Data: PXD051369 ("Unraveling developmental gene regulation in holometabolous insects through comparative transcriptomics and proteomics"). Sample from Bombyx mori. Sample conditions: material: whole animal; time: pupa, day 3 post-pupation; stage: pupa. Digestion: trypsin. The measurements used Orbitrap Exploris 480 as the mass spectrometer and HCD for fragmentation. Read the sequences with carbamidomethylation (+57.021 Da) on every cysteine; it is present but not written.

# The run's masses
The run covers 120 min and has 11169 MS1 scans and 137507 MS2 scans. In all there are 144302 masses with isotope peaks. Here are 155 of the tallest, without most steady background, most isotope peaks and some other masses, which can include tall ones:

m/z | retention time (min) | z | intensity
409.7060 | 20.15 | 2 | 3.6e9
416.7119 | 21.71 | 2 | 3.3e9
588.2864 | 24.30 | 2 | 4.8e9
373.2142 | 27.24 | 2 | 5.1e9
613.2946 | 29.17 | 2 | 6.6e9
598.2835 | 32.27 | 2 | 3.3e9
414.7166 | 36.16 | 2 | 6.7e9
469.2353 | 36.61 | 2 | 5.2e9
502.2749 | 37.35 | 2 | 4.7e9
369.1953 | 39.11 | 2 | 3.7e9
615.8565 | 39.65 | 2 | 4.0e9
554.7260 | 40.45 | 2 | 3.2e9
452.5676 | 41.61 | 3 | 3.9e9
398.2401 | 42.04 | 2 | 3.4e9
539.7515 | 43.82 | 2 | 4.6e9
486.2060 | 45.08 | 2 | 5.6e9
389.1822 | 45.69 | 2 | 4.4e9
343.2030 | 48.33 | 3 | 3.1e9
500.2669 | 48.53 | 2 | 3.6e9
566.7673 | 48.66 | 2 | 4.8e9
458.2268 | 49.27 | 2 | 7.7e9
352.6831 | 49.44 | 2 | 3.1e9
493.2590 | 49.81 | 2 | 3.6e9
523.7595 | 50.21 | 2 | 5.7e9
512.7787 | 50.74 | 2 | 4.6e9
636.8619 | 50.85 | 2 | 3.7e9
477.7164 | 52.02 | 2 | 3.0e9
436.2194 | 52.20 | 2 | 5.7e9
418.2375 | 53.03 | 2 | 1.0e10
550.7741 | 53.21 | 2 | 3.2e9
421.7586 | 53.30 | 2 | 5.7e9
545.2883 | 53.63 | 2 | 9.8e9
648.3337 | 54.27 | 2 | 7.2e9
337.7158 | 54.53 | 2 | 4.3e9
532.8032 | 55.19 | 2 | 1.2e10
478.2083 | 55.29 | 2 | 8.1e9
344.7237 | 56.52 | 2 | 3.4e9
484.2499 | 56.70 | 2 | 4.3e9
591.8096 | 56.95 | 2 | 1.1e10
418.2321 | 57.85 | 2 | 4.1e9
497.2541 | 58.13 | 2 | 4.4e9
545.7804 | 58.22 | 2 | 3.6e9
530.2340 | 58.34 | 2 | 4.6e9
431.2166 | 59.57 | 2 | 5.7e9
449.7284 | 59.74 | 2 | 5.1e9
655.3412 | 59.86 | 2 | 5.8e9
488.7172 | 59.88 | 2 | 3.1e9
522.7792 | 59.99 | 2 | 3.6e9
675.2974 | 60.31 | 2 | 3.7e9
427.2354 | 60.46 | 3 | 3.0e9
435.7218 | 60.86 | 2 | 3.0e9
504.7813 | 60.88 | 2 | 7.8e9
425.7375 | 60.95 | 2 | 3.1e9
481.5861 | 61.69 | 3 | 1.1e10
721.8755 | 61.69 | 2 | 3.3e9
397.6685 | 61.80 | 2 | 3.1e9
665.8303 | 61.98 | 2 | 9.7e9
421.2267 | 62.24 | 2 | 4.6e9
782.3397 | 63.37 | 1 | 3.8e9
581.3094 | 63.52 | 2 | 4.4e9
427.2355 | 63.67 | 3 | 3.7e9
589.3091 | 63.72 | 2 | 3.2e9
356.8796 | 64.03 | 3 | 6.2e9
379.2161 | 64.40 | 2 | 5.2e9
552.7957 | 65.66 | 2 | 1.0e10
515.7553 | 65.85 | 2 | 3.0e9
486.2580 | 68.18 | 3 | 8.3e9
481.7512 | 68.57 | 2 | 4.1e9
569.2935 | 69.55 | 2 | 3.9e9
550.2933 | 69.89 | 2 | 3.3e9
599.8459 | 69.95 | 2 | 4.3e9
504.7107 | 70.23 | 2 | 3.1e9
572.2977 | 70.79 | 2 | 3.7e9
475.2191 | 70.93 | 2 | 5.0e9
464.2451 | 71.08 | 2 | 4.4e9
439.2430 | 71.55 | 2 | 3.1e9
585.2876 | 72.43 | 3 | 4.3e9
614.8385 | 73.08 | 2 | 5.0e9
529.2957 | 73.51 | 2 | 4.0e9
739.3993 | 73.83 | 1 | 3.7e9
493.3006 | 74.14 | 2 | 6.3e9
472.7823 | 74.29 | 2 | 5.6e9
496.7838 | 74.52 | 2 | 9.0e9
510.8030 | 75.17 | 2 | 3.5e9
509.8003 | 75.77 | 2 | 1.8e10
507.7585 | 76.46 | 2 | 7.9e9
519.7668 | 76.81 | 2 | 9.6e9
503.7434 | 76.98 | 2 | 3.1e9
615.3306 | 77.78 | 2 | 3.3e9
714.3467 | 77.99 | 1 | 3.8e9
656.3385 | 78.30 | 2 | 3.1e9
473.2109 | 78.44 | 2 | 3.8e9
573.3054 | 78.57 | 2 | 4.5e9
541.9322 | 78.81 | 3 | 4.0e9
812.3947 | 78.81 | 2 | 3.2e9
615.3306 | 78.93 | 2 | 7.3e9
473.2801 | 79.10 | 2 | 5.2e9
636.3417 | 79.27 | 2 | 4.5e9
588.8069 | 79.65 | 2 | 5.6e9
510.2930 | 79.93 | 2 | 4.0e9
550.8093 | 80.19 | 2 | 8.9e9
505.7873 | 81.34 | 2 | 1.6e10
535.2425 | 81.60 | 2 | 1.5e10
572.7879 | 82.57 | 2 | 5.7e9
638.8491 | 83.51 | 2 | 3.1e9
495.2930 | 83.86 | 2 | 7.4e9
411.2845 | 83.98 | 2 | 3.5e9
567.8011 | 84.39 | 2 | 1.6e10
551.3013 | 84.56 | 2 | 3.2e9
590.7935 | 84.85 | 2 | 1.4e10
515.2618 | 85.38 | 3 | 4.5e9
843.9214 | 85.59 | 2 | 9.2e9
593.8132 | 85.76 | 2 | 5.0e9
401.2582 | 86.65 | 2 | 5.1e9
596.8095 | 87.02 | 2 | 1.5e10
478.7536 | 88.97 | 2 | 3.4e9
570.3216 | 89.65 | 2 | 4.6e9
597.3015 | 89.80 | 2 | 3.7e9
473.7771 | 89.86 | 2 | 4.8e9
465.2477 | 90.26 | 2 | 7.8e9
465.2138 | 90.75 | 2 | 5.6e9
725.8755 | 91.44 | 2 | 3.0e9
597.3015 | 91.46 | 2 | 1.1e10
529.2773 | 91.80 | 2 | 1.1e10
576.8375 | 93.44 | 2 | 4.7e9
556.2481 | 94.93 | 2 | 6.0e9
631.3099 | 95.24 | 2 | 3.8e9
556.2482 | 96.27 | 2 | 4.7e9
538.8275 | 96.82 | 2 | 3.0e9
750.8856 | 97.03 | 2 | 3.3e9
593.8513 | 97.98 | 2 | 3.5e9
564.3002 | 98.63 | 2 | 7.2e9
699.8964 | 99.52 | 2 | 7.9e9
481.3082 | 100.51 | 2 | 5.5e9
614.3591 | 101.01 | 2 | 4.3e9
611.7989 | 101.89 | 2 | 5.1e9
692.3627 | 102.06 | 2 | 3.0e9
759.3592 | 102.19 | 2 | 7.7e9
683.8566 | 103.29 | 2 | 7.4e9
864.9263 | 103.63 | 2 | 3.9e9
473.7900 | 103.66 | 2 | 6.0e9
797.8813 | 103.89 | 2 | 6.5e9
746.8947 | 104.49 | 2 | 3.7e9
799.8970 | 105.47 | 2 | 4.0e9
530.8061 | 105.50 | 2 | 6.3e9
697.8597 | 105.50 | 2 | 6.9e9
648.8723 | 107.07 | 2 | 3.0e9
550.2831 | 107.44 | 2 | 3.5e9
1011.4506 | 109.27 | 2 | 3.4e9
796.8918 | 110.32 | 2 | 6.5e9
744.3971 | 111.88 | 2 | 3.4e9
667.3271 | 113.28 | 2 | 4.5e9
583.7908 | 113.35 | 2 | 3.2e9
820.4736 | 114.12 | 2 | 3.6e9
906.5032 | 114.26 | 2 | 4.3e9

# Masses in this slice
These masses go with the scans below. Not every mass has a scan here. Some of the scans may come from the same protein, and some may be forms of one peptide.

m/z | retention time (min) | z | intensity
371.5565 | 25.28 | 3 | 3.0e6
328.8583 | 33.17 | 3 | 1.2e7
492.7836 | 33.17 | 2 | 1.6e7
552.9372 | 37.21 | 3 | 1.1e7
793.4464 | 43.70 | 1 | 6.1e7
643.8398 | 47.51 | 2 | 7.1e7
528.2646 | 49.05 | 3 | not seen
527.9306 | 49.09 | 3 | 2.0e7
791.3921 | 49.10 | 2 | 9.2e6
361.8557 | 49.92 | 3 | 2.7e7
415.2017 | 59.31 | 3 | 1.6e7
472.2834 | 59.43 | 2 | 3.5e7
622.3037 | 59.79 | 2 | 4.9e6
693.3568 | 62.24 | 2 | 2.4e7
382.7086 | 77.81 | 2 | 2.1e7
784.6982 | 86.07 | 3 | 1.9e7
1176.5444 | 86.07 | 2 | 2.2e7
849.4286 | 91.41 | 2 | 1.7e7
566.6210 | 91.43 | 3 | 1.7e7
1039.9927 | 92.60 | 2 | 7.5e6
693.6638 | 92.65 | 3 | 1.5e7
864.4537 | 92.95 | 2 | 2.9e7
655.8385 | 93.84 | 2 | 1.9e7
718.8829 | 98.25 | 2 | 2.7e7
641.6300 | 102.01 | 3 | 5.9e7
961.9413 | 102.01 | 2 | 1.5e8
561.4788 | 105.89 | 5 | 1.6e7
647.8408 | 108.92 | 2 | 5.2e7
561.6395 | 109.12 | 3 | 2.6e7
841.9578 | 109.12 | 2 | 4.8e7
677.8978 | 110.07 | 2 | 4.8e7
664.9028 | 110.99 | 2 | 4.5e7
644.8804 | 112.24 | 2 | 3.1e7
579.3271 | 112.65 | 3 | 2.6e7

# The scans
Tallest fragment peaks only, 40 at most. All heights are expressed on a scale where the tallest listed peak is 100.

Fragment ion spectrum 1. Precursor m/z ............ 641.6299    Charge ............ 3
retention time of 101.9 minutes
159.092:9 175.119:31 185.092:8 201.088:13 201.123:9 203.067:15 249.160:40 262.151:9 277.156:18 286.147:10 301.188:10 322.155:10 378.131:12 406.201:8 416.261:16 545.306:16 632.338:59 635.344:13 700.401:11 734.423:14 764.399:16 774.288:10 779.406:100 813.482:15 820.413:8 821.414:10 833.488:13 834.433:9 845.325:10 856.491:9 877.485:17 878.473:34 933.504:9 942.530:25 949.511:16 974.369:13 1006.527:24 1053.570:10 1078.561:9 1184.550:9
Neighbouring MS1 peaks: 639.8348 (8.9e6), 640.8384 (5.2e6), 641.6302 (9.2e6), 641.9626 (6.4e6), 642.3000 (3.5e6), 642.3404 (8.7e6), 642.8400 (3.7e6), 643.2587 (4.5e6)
Best match: SDANADEAAEAVFSELQR
Match confidence: 99%
Competing matches: n/a
Matched peaks:
y1 175.119
y3 416.261
y4 545.306
y5 632.338
y6 779.406
y7 878.473
y8 949.511
y9 1078.561
b2 203.067
b8 774.288
b9 845.325
b10 974.369
y2-NH3 286.147
internal EA 201.088

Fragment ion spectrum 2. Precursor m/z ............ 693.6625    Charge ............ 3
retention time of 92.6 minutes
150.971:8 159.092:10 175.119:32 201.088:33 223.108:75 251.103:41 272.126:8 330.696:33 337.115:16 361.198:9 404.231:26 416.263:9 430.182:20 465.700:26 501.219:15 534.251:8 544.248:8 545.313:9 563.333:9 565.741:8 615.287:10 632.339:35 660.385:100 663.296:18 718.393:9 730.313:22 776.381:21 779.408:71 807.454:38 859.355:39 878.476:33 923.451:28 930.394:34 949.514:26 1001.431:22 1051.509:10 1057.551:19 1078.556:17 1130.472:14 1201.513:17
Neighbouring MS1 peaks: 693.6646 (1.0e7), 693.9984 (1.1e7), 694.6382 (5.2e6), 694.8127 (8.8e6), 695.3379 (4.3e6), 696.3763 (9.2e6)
Relative to scan 1, this peptide measures about 156.10 Da heavier. The peaks in common include that scan's y1, y3, y5, y6, y7, y8 and y9. Shifted by that mass: scan 1's b8 to 930.394 (b9 here), b9 to 1001.431 (b10 here), b10 to 1130.472 (b11 here).
Best match: RSDANADEAAEAVFSELQR
Match confidence: 99%
Competing matches: n/a
Matched peaks:
y1 175.119
y3 416.263
y5 632.339
y6 779.408
y7 878.476
y8 949.514
y9 1078.556
b5 544.248
b6 615.287
b7 730.313
b8 859.355
b8^2 430.182
b9 930.394
b9^2 465.700
b10 1001.431
b10^2 501.219
b11 1130.472
b11^2 565.741
b12 1201.513
internal EA 201.088
internal EAA 272.126

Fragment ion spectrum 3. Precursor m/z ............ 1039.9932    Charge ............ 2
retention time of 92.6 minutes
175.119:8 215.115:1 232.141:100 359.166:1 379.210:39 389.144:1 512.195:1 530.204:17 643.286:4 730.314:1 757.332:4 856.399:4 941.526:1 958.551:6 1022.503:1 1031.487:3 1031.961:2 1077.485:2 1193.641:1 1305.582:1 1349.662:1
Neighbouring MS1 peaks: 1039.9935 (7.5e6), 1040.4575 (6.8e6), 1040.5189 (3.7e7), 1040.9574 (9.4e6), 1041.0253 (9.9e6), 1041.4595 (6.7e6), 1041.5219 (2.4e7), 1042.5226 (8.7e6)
Best match: RSDANADEAAEAVFSELQR
Match confidence: 60%
Competing matches: n/a
Matched peaks:
y1 175.119
y12 1349.662
b3 359.166
b7 730.314
parent-NH3^2 1031.487

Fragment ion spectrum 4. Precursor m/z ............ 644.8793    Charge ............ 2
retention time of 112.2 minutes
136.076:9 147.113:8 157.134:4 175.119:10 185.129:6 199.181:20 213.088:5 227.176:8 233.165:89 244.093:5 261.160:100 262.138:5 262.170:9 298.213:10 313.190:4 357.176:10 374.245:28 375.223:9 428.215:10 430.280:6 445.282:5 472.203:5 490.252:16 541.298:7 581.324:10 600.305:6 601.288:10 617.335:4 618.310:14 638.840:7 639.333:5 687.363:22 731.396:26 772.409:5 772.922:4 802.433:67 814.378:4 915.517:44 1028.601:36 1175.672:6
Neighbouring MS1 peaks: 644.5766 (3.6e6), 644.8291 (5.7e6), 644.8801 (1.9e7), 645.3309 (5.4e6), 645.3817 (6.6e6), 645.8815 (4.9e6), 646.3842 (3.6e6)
Best match: LFLIALQDLDK
Match confidence: 99%
Competing matches: n/a
Matched peaks:
y1 147.113
y2 262.138
y3 375.223
y4 490.252
y5 618.310
y6 731.396
y7 802.433
y8 915.517
y9 1028.601
y10 1175.672
b2 261.160
b3 374.245
y5-H2O 600.305
y5-NH3 601.288
a2 233.165
internal IA-CO 157.134
internal IA 185.129
internal LI-CO 199.181
internal LI 227.176
internal QD 244.093
internal LIA 298.213
internal ALQ 313.190
internal LQD 357.176
internal ALQD 428.215
internal FLIA 445.282
internal QDLD 472.203

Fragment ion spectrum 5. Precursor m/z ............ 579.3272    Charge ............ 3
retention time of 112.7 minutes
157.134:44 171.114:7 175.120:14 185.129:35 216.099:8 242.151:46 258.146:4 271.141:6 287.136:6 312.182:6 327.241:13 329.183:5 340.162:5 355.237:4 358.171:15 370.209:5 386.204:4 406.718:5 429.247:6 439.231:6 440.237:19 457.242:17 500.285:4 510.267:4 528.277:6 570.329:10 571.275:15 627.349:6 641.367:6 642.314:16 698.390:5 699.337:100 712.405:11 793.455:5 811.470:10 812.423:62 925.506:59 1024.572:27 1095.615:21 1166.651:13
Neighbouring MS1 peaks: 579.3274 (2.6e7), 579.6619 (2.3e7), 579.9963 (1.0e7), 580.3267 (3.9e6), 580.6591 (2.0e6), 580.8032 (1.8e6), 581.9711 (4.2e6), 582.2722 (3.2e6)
Best match: LAGLSGAAAVILGAMGAHR
Match confidence: 99%
Competing matches: n/a
Matched peaks:
y1 175.120
y2 312.182
y4 440.237
y5 571.275
y6 642.314
y7 699.337
y8 812.423
y8^2 406.718
y9 925.506
y10 1024.572
y11 1095.615
y12 1166.651
b2 185.129
b3 242.151
b4 355.237
b7 570.329
b8 641.367
b9 712.405
b10 811.470
b10-H2O 793.455
a2 157.134
a4 327.241
internal GL 171.114
internal SGA 216.099
internal GLS 258.146
internal GAAA 271.141
internal SGAA 287.136
internal AGLS 329.183

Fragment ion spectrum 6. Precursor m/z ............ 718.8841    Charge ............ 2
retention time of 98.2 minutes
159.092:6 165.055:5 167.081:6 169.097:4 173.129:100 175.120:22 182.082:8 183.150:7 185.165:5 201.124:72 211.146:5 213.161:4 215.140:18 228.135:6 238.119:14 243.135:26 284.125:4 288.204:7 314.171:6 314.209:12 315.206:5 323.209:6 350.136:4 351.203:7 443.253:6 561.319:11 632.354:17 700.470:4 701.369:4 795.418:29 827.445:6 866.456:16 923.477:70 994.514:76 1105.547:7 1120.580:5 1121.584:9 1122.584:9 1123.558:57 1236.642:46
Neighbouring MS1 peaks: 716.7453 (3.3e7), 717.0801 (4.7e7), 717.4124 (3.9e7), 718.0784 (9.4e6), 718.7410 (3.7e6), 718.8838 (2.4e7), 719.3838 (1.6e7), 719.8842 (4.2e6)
Best match: TVLEAGAYASWLR
Match confidence: 99%
Competing matches: n/a
Matched peaks:
y1 175.120
y2 288.204
y4 561.319
y5 632.354
y6 795.418
y7 866.456
y8 923.477
y9 994.514
y10 1123.558
y11 1236.642
b2 201.124
b3 314.209
b4 443.253
y10-H2O 1105.547
a2 173.129
internal VL-CO 185.165
internal VL 213.161
internal LE-CO 215.140
internal LE 243.135
internal LEA 314.171
W immonium 159.092

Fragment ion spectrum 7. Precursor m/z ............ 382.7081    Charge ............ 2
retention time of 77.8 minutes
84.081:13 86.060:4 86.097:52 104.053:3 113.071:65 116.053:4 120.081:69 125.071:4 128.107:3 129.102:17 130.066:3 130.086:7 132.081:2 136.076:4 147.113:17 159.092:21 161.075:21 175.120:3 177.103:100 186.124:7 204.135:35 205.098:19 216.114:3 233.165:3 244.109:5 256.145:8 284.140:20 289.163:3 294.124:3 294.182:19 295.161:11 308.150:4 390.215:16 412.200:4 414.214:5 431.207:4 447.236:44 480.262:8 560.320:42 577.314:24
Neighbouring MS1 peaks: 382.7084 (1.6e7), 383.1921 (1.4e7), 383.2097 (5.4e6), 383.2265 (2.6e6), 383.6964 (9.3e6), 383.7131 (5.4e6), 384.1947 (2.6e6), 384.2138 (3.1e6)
Best match: GFLGWGK
Match confidence: 95%
Competing matches: n/a
Matched peaks:
y1 147.113
y2 204.135
y3 390.215
y4 447.236
y5 560.320
b2 205.098
y1-H2O 129.102
y1-NH3 130.086
y2-H2O 186.124
a2 177.103
internal GW-CO 216.114
internal GW 244.109
internal LGWG 414.214
K-NH3 immonium 84.081
L/I immonium 86.097
F immonium 120.081
W immonium 159.092

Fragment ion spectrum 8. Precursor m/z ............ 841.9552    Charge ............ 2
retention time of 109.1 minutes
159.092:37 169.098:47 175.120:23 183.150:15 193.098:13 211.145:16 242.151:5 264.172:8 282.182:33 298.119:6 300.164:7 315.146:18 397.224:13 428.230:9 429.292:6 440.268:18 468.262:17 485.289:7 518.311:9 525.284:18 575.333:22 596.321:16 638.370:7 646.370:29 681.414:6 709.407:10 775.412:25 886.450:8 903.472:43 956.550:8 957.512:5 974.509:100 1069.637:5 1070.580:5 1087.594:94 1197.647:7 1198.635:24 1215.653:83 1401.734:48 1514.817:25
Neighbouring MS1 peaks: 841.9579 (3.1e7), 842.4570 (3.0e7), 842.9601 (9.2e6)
Best match: APLWQLAQEAGPFVR
Match confidence: 99%
Competing matches: n/a
Matched peaks:
y1 175.120
y4 518.311
y5 575.333
y6 646.370
y7 775.412
y8 903.472
y9 974.509
y10 1087.594
y11 1215.653
y12 1401.734
y13 1514.817
b2 169.098
b3 282.182
b4 468.262
b5 596.321
b6 709.407
y8-NH3 886.450
y11-H2O 1197.647
y11-NH3 1198.635
b3-H2O 264.172
a4 440.268
a6 681.414
internal PL-CO 183.150
internal PL 211.145
internal QL 242.151
internal WQ 315.146
internal PLW 397.224
internal LWQ 428.230
internal PLWQ 525.284
internal PLWQL 638.370
W immonium 159.092

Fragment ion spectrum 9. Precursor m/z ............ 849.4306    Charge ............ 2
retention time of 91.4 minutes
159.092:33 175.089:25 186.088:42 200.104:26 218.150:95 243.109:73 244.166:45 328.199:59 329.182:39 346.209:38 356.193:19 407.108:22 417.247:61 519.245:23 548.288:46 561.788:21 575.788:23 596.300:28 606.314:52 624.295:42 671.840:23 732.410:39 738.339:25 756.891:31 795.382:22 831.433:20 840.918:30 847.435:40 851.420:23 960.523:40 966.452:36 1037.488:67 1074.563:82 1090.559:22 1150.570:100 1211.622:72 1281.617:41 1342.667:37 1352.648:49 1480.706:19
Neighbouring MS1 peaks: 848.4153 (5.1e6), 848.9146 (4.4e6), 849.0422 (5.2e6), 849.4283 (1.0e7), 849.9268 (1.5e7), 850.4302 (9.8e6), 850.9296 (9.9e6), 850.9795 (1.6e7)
Best match: GQGLMHNLDALMAQAK
Match confidence: 99%
Competing matches: n/a
Matched peaks:
y2 218.150
y3 346.209
y4 417.247
y5 548.288
y7 732.410
y8 847.435
y9 960.523
y10 1074.563
y11 1211.622
y11^2 606.314
y12 1342.667
y12^2 671.840
y14^2 756.891
b2 186.088
b3 243.109
b4 356.193
b6 624.295
b7 738.339
b8 851.420
b9 966.452
b10 1037.488
b10^2 519.245
b11 1150.570
b11^2 575.788
b12 1281.617
b13 1352.648
b14 1480.706
y3-H2O 328.199
y3-NH3 329.182
a6 596.300
parent-NH3^2 840.918
internal AQ 200.104

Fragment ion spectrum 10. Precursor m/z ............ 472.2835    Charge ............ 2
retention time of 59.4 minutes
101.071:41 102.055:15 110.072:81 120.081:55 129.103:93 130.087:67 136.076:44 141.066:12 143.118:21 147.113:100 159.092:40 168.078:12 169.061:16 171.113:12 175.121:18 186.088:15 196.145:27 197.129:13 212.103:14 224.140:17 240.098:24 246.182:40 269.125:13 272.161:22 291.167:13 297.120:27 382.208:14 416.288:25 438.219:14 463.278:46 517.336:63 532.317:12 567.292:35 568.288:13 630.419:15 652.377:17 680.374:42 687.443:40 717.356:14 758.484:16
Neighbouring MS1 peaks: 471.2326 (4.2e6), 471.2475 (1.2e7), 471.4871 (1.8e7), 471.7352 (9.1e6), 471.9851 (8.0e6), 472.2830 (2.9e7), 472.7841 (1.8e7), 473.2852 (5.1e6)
Best match: QGAGLTGLVK
Match confidence: 99%
Competing matches: n/a
Matched peaks:
y1 147.113
y2 246.182
y4 416.288
y5 517.336
y6 630.419
y7 687.443
y8 758.484
b2 186.088
y1-H2O 129.103
y1-NH3 130.087
b2-H2O 168.078
b2-NH3 169.061
b3-NH3 240.098
b4-NH3 297.120
b7-H2O 567.292
b8-H2O 680.374
a1 101.071
parent-H2O^2 463.278
internal GL-CO 143.118
internal GL 171.113
internal GLT 272.161

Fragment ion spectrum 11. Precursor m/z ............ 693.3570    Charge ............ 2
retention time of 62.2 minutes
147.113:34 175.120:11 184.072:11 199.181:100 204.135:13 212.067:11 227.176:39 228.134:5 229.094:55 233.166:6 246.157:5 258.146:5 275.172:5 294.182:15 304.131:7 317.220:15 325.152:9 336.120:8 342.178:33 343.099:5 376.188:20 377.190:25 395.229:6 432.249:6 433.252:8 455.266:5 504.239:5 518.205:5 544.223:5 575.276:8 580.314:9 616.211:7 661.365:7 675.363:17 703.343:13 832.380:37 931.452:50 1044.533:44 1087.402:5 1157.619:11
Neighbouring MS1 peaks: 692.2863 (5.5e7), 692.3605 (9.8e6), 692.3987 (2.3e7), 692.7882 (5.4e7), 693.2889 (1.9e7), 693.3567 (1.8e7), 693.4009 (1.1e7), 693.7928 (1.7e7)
Best match: NNLLVEQAEEAR
Match confidence: 99%
Competing matches: n/a
Matched peaks:
y1 175.120
y2 246.157
y4 504.239
y5 575.276
y6 703.343
y7 832.380
y8 931.452
y9 1044.533
y10 1157.619
b2 229.094
b3 342.178
b4 455.266
b2-NH3 212.067
b3-NH3 325.152
internal LL-CO 199.181
internal LL 227.176
internal NL 228.134

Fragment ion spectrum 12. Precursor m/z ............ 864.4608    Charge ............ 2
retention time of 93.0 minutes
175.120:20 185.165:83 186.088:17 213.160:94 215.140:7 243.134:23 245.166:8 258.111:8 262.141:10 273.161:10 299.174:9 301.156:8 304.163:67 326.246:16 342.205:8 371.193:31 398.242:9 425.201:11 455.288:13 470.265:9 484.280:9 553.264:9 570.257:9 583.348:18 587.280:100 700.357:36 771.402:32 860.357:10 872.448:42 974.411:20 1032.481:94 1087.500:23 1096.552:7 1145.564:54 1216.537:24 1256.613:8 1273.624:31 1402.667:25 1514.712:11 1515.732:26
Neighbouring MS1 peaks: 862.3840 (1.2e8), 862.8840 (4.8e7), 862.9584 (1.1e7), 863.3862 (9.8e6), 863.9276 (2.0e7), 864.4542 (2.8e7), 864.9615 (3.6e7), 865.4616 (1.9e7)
Best match: IVLEQLCTALPADER
Match confidence: 90%
Competing matches: n/a
Matched peaks:
y1 175.120
y2 304.163
y5 587.280
y6 700.357
y7 771.402
y8 872.448
y9 1032.481
y10 1145.564
y11 1273.624
y12 1402.667
b2 213.160
b3 326.246
b4 455.288
b5 583.348
y5-NH3 570.257
a2 185.165
internal LE-CO 215.140
internal LE 243.134
internal EQ 258.111
internal VLE 342.205
internal LEQ 371.193
internal VLEQ 470.265
internal LEQL 484.280

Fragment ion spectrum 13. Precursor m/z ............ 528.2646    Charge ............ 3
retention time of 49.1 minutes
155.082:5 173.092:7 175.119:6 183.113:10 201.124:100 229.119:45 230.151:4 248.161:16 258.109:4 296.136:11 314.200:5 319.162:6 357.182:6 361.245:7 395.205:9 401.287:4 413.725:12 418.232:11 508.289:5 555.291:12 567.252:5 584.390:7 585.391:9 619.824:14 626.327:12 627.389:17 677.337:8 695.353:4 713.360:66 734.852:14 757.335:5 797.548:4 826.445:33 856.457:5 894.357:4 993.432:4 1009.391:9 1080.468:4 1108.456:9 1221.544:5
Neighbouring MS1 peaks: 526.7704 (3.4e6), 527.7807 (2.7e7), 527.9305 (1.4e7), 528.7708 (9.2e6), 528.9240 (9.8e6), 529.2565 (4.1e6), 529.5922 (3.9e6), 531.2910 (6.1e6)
Best match: LDDYREDSQVLTK isolated at M+1
Match confidence: 85%
Competing matches: n/a
Matched peaks:
y2 248.161
y3 361.245
y10^2 619.824
y11^2 677.337
y12^2 734.852
b2 229.119
b10 1221.544
y2-H2O 230.151
a2 201.124

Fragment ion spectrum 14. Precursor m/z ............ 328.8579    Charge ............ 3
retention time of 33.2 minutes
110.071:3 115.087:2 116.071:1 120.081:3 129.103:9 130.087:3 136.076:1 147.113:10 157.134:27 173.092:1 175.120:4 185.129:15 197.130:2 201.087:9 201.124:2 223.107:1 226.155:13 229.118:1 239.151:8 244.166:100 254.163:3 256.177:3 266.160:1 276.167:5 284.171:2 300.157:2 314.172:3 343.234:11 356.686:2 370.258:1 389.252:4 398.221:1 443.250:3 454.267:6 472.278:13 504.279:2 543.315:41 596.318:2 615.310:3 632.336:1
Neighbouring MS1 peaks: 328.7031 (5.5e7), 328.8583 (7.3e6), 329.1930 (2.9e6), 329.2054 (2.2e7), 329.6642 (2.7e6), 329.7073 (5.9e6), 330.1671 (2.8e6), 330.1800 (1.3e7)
Best match: VRPQDLTR
Match confidence: 90%
Competing matches: n/a
Matched peaks:
y1 175.120
y2 276.167
y3 389.252
y4 504.279
y5 632.336
y7^2 443.250
b2 256.177
b5 596.318
y5-NH3 615.310
y6-NH3^2 356.686
b2-NH3 239.151
b2-NH3^2 120.081

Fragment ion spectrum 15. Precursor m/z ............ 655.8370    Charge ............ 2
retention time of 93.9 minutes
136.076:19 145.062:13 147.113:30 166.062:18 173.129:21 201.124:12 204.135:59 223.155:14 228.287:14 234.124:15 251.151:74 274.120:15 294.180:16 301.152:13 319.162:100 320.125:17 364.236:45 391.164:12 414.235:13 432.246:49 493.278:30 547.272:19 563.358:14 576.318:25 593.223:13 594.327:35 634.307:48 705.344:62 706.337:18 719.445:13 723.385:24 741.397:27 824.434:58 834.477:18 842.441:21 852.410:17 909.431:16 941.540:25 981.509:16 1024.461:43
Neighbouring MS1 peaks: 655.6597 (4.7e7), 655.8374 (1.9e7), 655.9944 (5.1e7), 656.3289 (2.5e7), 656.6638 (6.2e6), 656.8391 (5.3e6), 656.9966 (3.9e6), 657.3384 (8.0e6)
Best match: ESIM(+15.99)DGVGVLFK
Match confidence: 90%
Competing matches: n/a
Matched peaks:
y1 147.113
y2 294.180
y5 563.358
y7 719.445
y8 834.477
y9 981.509

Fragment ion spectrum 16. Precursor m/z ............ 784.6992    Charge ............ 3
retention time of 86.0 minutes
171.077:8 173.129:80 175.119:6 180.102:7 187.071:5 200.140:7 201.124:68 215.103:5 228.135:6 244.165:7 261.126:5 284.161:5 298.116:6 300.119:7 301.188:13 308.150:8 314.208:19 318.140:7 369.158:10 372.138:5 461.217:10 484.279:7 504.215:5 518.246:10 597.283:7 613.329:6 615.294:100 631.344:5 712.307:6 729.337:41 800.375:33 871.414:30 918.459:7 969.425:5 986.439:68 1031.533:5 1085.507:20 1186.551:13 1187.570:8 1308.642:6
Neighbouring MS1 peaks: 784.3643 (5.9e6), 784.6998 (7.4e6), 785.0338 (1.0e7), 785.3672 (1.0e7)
Best match: SILSTFAGNNCTVDAANPGCGPK isolated at M+1
Match confidence: 98%
Competing matches: n/a
Matched peaks:
y2 244.165
y3 301.188
y4 461.217
y5 518.246
y6 615.294
y6^2 308.150
y7 729.337
y8 800.375
y9 871.414
y10 986.439
y11 1085.507
y12 1186.551
b2 201.124
b3 314.208
y3-NH3 284.161
y7-NH3 712.307
b5-H2O 484.279
b6-H2O 631.344
a2 173.129
internal DA 187.071
internal VD 215.103
internal PGCG 372.138

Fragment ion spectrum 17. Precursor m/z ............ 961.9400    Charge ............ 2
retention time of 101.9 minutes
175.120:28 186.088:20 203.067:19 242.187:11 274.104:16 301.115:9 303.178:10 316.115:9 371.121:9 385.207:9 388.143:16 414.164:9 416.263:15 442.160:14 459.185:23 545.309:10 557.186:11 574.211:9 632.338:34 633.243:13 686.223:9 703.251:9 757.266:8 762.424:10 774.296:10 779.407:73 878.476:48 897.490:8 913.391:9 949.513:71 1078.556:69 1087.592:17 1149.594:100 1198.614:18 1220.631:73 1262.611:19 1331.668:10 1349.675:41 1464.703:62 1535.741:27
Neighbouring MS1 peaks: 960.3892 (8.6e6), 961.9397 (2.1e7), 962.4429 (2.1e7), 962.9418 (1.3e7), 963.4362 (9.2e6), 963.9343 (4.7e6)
Same neutral mass as scan 1, at another charge and at about the same time. The peaks in common include that scan's y1, y3, y4, y5, y6, y7, y8 and y9.
Best match: SDANADEAAEAVFSELQR
Match confidence: 99%
Competing matches: n/a
Matched peaks:
y1 175.120
y2 303.178
y3 416.263
y4 545.309
y5 632.338
y6 779.407
y7 878.476
y8 949.513
y9 1078.556
y10 1149.594
y11 1220.631
y12 1349.675
y13 1464.703
y14 1535.741
b2 203.067
b3 274.104
b4 388.143
b5 459.185
b6 574.211
b7 703.251
b8 774.296
y12-H2O 1331.668
b4-NH3 371.121
b5-NH3 442.160
b6-NH3 557.186
b7-NH3 686.223
b8-NH3 757.266
internal AN 186.088
internal DAN 301.115
internal ADE 316.115

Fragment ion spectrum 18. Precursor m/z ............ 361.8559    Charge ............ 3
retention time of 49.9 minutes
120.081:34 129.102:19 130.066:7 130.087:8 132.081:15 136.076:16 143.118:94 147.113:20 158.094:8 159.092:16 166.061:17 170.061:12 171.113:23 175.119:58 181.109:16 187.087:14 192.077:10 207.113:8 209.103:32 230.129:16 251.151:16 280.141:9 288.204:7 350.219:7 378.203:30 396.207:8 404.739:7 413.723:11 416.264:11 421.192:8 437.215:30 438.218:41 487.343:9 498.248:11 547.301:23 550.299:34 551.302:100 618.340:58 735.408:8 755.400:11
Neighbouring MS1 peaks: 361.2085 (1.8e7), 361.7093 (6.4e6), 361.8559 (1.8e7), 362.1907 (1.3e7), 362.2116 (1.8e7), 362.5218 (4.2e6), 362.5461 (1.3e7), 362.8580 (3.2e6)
Best match: AWAHAMQLR
Match confidence: 99%
Competing matches: n/a
Matched peaks:
y1 175.119
y2 288.204
y3 416.264
y4 547.301
y5 618.340
y6 755.400
y6^2 378.203
y7^2 413.723
y1-NH3 158.094
y8-NH3^2 498.248
a2 230.129
internal AHA 280.141
W immonium 159.092

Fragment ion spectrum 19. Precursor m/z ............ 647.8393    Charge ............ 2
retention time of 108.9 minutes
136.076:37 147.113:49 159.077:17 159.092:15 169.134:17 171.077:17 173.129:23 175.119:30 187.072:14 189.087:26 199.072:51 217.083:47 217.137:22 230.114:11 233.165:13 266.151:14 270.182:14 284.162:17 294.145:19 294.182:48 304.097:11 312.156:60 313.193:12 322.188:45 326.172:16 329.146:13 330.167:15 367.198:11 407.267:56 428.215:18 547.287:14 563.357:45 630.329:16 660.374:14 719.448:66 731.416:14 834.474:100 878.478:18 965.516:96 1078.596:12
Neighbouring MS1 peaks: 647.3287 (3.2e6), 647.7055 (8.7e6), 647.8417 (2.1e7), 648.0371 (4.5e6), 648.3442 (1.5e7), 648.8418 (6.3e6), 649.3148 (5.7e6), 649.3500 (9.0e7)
Relative to scan 15, the neutral mass is about 16.00 Da lighter. Recurring here: scan 15's y1, y2, y5, y7 and y8. Moved by the same mass: that scan's y9 to 965.516.
Best match: ESIMDGVGVLFK
Match confidence: 99%
Competing matches: n/a
Matched peaks:
y1 147.113
y2 294.182
y3 407.267
y5 563.357
y7 719.448
y8 834.474
y9 965.516
y10 1078.596
b2 217.083
b3 330.167
b2-H2O 199.072
b3-H2O 312.156
a2 189.087
internal GVL 270.182
internal MDG 304.097
internal DGVG 329.146

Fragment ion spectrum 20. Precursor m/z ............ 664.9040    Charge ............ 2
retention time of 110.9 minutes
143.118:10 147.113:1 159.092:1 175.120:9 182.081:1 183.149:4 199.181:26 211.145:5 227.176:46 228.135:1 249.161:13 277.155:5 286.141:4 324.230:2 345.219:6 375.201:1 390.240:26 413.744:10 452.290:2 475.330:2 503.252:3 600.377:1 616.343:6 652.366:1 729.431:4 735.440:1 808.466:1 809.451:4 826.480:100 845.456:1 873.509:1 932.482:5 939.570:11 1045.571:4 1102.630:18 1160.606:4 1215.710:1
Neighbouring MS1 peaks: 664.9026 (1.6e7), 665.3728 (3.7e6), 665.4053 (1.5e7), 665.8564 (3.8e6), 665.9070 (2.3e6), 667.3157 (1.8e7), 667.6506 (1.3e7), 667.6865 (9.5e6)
Best match: LLYIPLLQAER
Match confidence: 99%
Competing matches: n/a
Matched peaks:
y1 175.120
y3 375.201
y5 616.343
y6 729.431
y7 826.480
y7^2 413.744
y8 939.570
y9 1102.630
y10 1215.710
b2 227.176
b3 390.240
b5 600.377
y7-H2O 808.466
y7-NH3 809.451
a2 199.181
internal IP-CO 183.149
internal IP 211.145
internal LY-CO 249.161
internal LY 277.155
internal IPL 324.230
internal PLLQ 452.290
internal PLLQAE 652.366

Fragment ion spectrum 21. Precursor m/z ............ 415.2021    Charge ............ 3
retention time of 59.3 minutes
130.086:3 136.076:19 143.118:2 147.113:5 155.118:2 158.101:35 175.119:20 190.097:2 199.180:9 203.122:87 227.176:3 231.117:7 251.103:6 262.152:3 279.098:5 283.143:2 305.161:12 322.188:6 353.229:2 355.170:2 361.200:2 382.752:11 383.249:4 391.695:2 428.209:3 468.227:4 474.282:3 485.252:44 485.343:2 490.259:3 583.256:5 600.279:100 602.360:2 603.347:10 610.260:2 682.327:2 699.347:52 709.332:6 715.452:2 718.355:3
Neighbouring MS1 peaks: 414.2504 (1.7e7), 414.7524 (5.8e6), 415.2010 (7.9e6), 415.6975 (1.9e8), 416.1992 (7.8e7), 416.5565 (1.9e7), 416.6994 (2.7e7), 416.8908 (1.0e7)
Best match: SGIMHEVEWR
Match confidence: 90%
Competing matches: n/a
Matched peaks:
y1 175.119
y2 361.200
y5 718.355
y6^2 428.209

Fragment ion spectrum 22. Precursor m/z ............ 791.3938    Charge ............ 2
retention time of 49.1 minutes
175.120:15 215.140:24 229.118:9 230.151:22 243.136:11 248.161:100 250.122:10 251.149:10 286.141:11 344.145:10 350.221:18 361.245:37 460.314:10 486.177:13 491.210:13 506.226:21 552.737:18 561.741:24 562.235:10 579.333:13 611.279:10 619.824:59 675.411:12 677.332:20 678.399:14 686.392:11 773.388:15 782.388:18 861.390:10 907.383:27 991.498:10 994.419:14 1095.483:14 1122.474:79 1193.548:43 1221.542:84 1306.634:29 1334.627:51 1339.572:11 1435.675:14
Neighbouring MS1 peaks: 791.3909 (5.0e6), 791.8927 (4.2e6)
Best match: LDDYREDSQVLTK
Match confidence: 99%
Competing matches: n/a
Matched peaks:
y2 248.161
y3 361.245
y4 460.314
y6 675.411
y10^2 619.824
y11^2 677.332
b2 229.118
b3 344.145
b7 907.383
b8 994.419
b9 1122.474
b9^2 561.741
b10 1221.542
b10^2 611.279
b11 1334.627
b12 1435.675
y2-H2O 230.151
b9-H2O^2 552.737
a10 1193.548
a11 1306.634
parent-H2O^2 782.388
internal LT 215.140

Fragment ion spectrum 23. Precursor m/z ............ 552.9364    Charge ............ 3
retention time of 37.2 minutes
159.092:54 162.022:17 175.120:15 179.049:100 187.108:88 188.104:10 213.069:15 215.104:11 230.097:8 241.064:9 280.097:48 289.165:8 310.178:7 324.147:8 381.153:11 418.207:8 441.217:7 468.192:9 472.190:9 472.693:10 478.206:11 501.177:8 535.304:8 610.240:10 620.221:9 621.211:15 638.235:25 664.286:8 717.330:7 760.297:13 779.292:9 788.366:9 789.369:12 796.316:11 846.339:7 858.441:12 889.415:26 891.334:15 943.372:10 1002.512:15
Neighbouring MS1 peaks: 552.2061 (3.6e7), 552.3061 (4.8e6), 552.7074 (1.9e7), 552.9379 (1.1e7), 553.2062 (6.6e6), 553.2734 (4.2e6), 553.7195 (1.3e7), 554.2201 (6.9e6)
Best match: DVTTTHLTANNAENR
Match confidence: 99%
Competing matches: n/a
Matched peaks:
y1 175.120
y2 289.165
y3 418.207
y6 717.330
y7 788.366
y8 889.415
y9 1002.512
b2 215.104
a2 187.108

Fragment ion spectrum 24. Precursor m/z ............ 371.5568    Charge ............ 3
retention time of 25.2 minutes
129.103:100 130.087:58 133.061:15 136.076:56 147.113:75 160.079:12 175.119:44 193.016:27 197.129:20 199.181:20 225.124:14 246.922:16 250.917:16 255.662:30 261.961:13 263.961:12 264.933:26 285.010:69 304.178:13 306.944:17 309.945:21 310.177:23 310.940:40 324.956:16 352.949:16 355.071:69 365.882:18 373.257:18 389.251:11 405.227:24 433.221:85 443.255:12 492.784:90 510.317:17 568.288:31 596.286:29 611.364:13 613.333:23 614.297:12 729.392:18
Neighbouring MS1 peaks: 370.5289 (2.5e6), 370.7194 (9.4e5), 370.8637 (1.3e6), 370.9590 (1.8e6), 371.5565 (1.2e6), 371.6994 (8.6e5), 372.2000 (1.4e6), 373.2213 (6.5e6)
Against scan 14, this peptide measures about 128.10 Da heavier. Shared peaks include that scan's y1, y3 and y7^2.
Best match: KVRPQDLTR
Match confidence: 99%
Competing matches: n/a
Matched peaks:
y1 175.119
y3 389.251
y6 729.392
y7^2 443.255
y8^2 492.784
parent-NH3^3 365.882

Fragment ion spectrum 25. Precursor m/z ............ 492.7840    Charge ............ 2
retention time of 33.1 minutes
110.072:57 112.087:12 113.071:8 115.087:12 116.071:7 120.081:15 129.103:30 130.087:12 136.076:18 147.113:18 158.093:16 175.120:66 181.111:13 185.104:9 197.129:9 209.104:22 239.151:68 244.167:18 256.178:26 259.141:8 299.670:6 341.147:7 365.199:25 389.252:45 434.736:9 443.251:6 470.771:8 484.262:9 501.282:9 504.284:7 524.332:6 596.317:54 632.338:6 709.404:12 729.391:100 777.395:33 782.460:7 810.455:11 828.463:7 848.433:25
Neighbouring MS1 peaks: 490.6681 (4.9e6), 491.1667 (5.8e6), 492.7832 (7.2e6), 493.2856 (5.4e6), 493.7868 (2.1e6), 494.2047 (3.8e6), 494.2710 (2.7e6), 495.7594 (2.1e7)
Same neutral mass as scan 14, in a different charge state and at about the same time. Shared peaks include scan 14's b2, b5, y1, y3, y4, y5 and y7^2.
Best match: VRPQDLTR
Match confidence: 99%
Competing matches: n/a
Matched peaks:
y1 175.120
y3 389.252
y4 504.284
y5 632.338
y6 729.391
y6^2 365.199
y7^2 443.251
b2 256.178
b5 596.317
b6 709.404
b7 810.455
y1-NH3 158.093
y2-NH3 259.141
y7-NH3^2 434.736
b2-NH3 239.151
a7 782.460
internal PQD 341.147
R-NH3 immonium 112.087

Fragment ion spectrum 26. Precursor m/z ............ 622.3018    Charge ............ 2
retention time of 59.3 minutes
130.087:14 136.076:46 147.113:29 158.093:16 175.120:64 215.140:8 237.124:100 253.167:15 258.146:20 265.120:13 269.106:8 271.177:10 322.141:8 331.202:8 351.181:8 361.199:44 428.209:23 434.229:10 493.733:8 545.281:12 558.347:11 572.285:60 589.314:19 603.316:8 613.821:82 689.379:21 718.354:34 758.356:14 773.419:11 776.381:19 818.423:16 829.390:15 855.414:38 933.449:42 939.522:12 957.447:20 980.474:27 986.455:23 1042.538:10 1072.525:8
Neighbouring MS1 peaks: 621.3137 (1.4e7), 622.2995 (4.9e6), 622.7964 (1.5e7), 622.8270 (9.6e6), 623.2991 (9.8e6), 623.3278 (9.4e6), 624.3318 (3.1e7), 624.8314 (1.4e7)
Same neutral mass as scan 21, in a different charge state and at about the same time. Recurring here: scan 21's y1, y2, y5 and y6^2.
Best match: SGIMHEVEWR
Match confidence: 99%
Competing matches: n/a
Matched peaks:
y1 175.120
y2 361.199
y4 589.314
y5 718.354
y6 855.414
y6^2 428.209
y7 986.455
y7^2 493.733
b3 258.146
y1-NH3 158.093
y4-NH3 572.285

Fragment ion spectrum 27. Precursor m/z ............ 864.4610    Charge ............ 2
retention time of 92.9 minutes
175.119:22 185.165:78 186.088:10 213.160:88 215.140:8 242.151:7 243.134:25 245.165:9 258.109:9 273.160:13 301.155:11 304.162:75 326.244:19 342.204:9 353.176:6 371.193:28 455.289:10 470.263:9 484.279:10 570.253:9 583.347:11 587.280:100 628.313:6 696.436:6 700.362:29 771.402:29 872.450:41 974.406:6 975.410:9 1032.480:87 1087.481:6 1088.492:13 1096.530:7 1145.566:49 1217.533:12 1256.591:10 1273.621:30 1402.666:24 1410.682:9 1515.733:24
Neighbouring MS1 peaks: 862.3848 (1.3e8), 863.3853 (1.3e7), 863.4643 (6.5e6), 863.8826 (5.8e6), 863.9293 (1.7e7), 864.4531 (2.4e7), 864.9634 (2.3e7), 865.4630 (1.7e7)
Same precursor as scan 12 and at about the same time. The peaks in common include scan 12's y5, y6, y7, y8, y9, y10, y11 and y12.
Best match: IVLEQLCTALPADER
Match confidence: 90%
Competing matches: n/a
Matched peaks:
y1 175.119
y2 304.162
y5 587.280
y6 700.362
y7 771.402
y8 872.450
y9 1032.480
y10 1145.566
y11 1273.621
y12 1402.666
b2 213.160
b3 326.244
b4 455.289
b5 583.347
b6 696.436
y5-NH3 570.253
y11-NH3 1256.591
y11-H2O^2 628.313
a2 185.165
internal LE-CO 215.140
internal QL 242.151
internal LE 243.134
internal EQ 258.109
internal VLE 342.204
internal LEQ 371.193
internal VLEQ 470.263
internal LEQL 484.279

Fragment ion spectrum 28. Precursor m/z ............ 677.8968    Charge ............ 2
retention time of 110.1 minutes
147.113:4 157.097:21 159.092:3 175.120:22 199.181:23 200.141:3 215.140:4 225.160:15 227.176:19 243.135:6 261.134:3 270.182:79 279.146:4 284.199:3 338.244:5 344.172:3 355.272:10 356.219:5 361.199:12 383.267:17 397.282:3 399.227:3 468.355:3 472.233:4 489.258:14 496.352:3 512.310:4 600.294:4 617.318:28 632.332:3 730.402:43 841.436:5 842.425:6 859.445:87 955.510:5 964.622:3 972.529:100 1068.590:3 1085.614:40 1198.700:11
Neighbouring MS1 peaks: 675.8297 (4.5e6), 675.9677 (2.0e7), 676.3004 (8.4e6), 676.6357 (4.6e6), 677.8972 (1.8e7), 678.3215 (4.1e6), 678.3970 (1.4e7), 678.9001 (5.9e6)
Best match: GVLLLELQQWR
Match confidence: 99%
Competing matches: n/a
Matched peaks:
y1 175.120
y2 361.199
y3 489.258
y4 617.318
y5 730.402
y6 859.445
y7 972.529
y8 1085.614
y9 1198.700
b2 157.097
b3 270.182
b4 383.267
b5 496.352
y2-NH3 344.172
y3-NH3 472.233
y4-NH3 600.294
y6-H2O 841.436
y6-NH3 842.425
y7-NH3 955.510
y8-NH3 1068.590
a4 355.272
a5 468.355
internal LL-CO 199.181
internal LE-CO 215.140
internal LL 227.176
internal LE 243.135
internal LLE 356.219
W immonium 159.092

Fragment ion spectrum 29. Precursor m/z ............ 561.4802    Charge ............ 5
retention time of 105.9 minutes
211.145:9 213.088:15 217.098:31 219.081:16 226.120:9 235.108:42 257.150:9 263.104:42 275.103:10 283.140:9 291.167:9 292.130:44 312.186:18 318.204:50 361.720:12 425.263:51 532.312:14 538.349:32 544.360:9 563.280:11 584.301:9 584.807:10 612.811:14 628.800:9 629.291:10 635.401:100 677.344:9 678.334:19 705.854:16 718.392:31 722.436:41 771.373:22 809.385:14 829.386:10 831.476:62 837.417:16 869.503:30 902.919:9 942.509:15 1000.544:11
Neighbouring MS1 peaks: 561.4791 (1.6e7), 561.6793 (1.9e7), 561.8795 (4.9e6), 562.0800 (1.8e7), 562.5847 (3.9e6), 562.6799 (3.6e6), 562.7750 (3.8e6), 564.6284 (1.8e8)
Best match: none found

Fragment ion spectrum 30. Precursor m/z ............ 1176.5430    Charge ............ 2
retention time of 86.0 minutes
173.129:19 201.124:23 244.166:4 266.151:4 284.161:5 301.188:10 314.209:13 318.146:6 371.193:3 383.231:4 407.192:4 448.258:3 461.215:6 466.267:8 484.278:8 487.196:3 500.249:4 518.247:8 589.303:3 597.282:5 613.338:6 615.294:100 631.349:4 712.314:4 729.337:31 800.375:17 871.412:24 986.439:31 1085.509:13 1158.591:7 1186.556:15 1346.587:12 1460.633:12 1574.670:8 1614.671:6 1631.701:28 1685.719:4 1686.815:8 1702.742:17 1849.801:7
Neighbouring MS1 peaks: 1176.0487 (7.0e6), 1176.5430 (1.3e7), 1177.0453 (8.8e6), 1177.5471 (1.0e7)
Best match: SILSTFAGNNCTVDAANPGCGPK isolated at M+1
Match confidence: 99%
Competing matches: n/a
Matched peaks:
y2 244.166
y3 301.188
y4 461.215
y6 615.294
y7 729.337
y8 800.375
y9 871.412
y10 986.439
y11 1085.509
y12 1186.556
y13 1346.587
y14 1460.633
y15 1574.670
y16 1631.701
y17 1702.742
y18 1849.801
b2 201.124
b3 314.209
y3-NH3 284.161
y7-NH3 712.314
y16-NH3 1614.671
y17-NH3 1685.719
b4-H2O 383.231
b5-H2O 484.278
b6-H2O 631.349
a2 173.129
internal STFA 407.192

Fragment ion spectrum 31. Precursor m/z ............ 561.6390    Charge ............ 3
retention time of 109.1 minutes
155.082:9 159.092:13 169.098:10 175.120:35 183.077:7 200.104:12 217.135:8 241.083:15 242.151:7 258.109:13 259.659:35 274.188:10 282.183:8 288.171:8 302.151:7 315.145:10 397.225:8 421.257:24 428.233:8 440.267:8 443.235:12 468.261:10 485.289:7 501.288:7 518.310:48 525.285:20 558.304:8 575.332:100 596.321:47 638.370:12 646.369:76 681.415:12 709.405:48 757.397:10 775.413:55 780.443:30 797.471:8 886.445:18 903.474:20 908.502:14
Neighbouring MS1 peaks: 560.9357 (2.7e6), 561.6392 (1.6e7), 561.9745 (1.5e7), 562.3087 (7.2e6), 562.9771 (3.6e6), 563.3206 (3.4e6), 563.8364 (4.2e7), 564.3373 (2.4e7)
Same neutral mass as scan 8, at another charge and at about the same time. Recurring here: that scan's b5, b6, y1, y4, y5, y6, y7 and y8.
Best match: APLWQLAQEAGPFVR
Match confidence: 99%
Competing matches: n/a
Matched peaks:
y1 175.120
y2 274.188
y3 421.257
y4 518.310
y4^2 259.659
y5 575.332
y5^2 288.171
y6 646.369
y7 775.413
y8 903.474
b2 169.098
b3 282.183
b4 468.261
b5 596.321
b6 709.405
b7 780.443
b8 908.502
y4-NH3 501.288
y5-NH3 558.304
y7-H2O 757.397
y8-NH3 886.445
y8-H2O^2 443.235
a4 440.267
a6 681.415
internal GP 155.082
internal AQ 200.104
internal QL 242.151
internal QE 258.109
internal GPF 302.151
internal WQ 315.145
internal PLW 397.225
internal LWQ 428.233
internal PLWQ 525.285
internal PLWQL 638.370
W immonium 159.092

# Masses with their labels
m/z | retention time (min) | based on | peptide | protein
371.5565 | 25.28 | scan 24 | KVRPQDLTR | SRP68
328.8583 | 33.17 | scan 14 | VRPQDLTR | SRP68
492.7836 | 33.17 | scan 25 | VRPQDLTR | SRP68
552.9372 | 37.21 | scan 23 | DVTTTHLTANNAENR | SRP68
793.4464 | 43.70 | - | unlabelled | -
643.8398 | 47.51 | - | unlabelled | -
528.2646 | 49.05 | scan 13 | LDDYREDSQVLTK isolated at M+1 | SRP68
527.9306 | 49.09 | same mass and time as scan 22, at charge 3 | LDDYREDSQVLTK | SRP68
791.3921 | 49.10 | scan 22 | LDDYREDSQVLTK | SRP68
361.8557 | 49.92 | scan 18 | AWAHAMQLR | SRP68
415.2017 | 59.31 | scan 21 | SGIMHEVEWR | SRP68
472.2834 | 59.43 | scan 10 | QGAGLTGLVK | SRP68
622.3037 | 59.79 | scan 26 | SGIMHEVEWR | SRP68
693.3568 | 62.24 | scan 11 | NNLLVEQAEEAR | SRP68
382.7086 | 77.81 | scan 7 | GFLGWGK | SRP68
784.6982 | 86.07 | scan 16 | SILSTFAGNNCTVDAANPGCGPK isolated at M+1 | Tetraspanin (Q2F647)
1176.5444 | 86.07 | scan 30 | SILSTFAGNNCTVDAANPGCGPK isolated at M+1 | Tetraspanin (Q2F647)
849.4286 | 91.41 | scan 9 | GQGLMHNLDALMAQAK | SRP68
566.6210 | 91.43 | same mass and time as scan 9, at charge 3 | GQGLMHNLDALMAQAK | SRP68
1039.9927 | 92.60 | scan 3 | RSDANADEAAEAVFSELQR (uncertain) | Tetraspanin (Q2F647), if the peptide is right
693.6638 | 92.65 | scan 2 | RSDANADEAAEAVFSELQR | Tetraspanin (Q2F647)
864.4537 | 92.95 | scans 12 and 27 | IVLEQLCTALPADER | SRP68
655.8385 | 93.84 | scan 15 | ESIM(+15.99)DGVGVLFK | Tetraspanin (Q2F647)
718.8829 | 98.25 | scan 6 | TVLEAGAYASWLR | SRP68
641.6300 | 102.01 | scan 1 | SDANADEAAEAVFSELQR | Tetraspanin (Q2F647)
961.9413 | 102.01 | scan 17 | SDANADEAAEAVFSELQR | Tetraspanin (Q2F647)
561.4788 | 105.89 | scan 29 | unlabelled | -
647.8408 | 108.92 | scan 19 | ESIMDGVGVLFK | Tetraspanin (Q2F647)
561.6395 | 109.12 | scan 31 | APLWQLAQEAGPFVR | Transmembrane protein 256 homolog (A0A8R2AGS0)
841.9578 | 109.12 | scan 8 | APLWQLAQEAGPFVR | Transmembrane protein 256 homolog (A0A8R2AGS0)
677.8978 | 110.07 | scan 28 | GVLLLELQQWR | SRP68
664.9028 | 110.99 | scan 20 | LLYIPLLQAER | SRP68
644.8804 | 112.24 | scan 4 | LFLIALQDLDK | SRP68
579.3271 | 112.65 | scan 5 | LAGLSGAAAVILGAMGAHR | Transmembrane protein 256 homolog (A0A8R2AGS0)

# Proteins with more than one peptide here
- Scans 1, 2, 15, 16, 17, 19 and 30: 4 peptides of Tetraspanin (Q2F647). These scans cover residues 111-122, 124-142 and 169-191 of its 237 residues. Scan 3 may belong here too.
- Scans 4, 6, 7, 9, 10, 11, 12, 13, 14, 18, 20, 21, 22, 23, 24, 25, 26, 27 and 28: 15 peptides of Signal recognition particle subunit SRP68 (SRP68, Q0N2R7). These scans cover residues 84-118, 159-182, 193-207, 242-257, 261-270, 283-293, 362-373, 383-391, 523-535 and 580-596 of its 599 residues.
- Scans 5, 8 and 31: 2 peptides of Transmembrane protein 256 homolog (101739214, A0A8R2AGS0). These scans cover residues 43-76 of its 163 residues.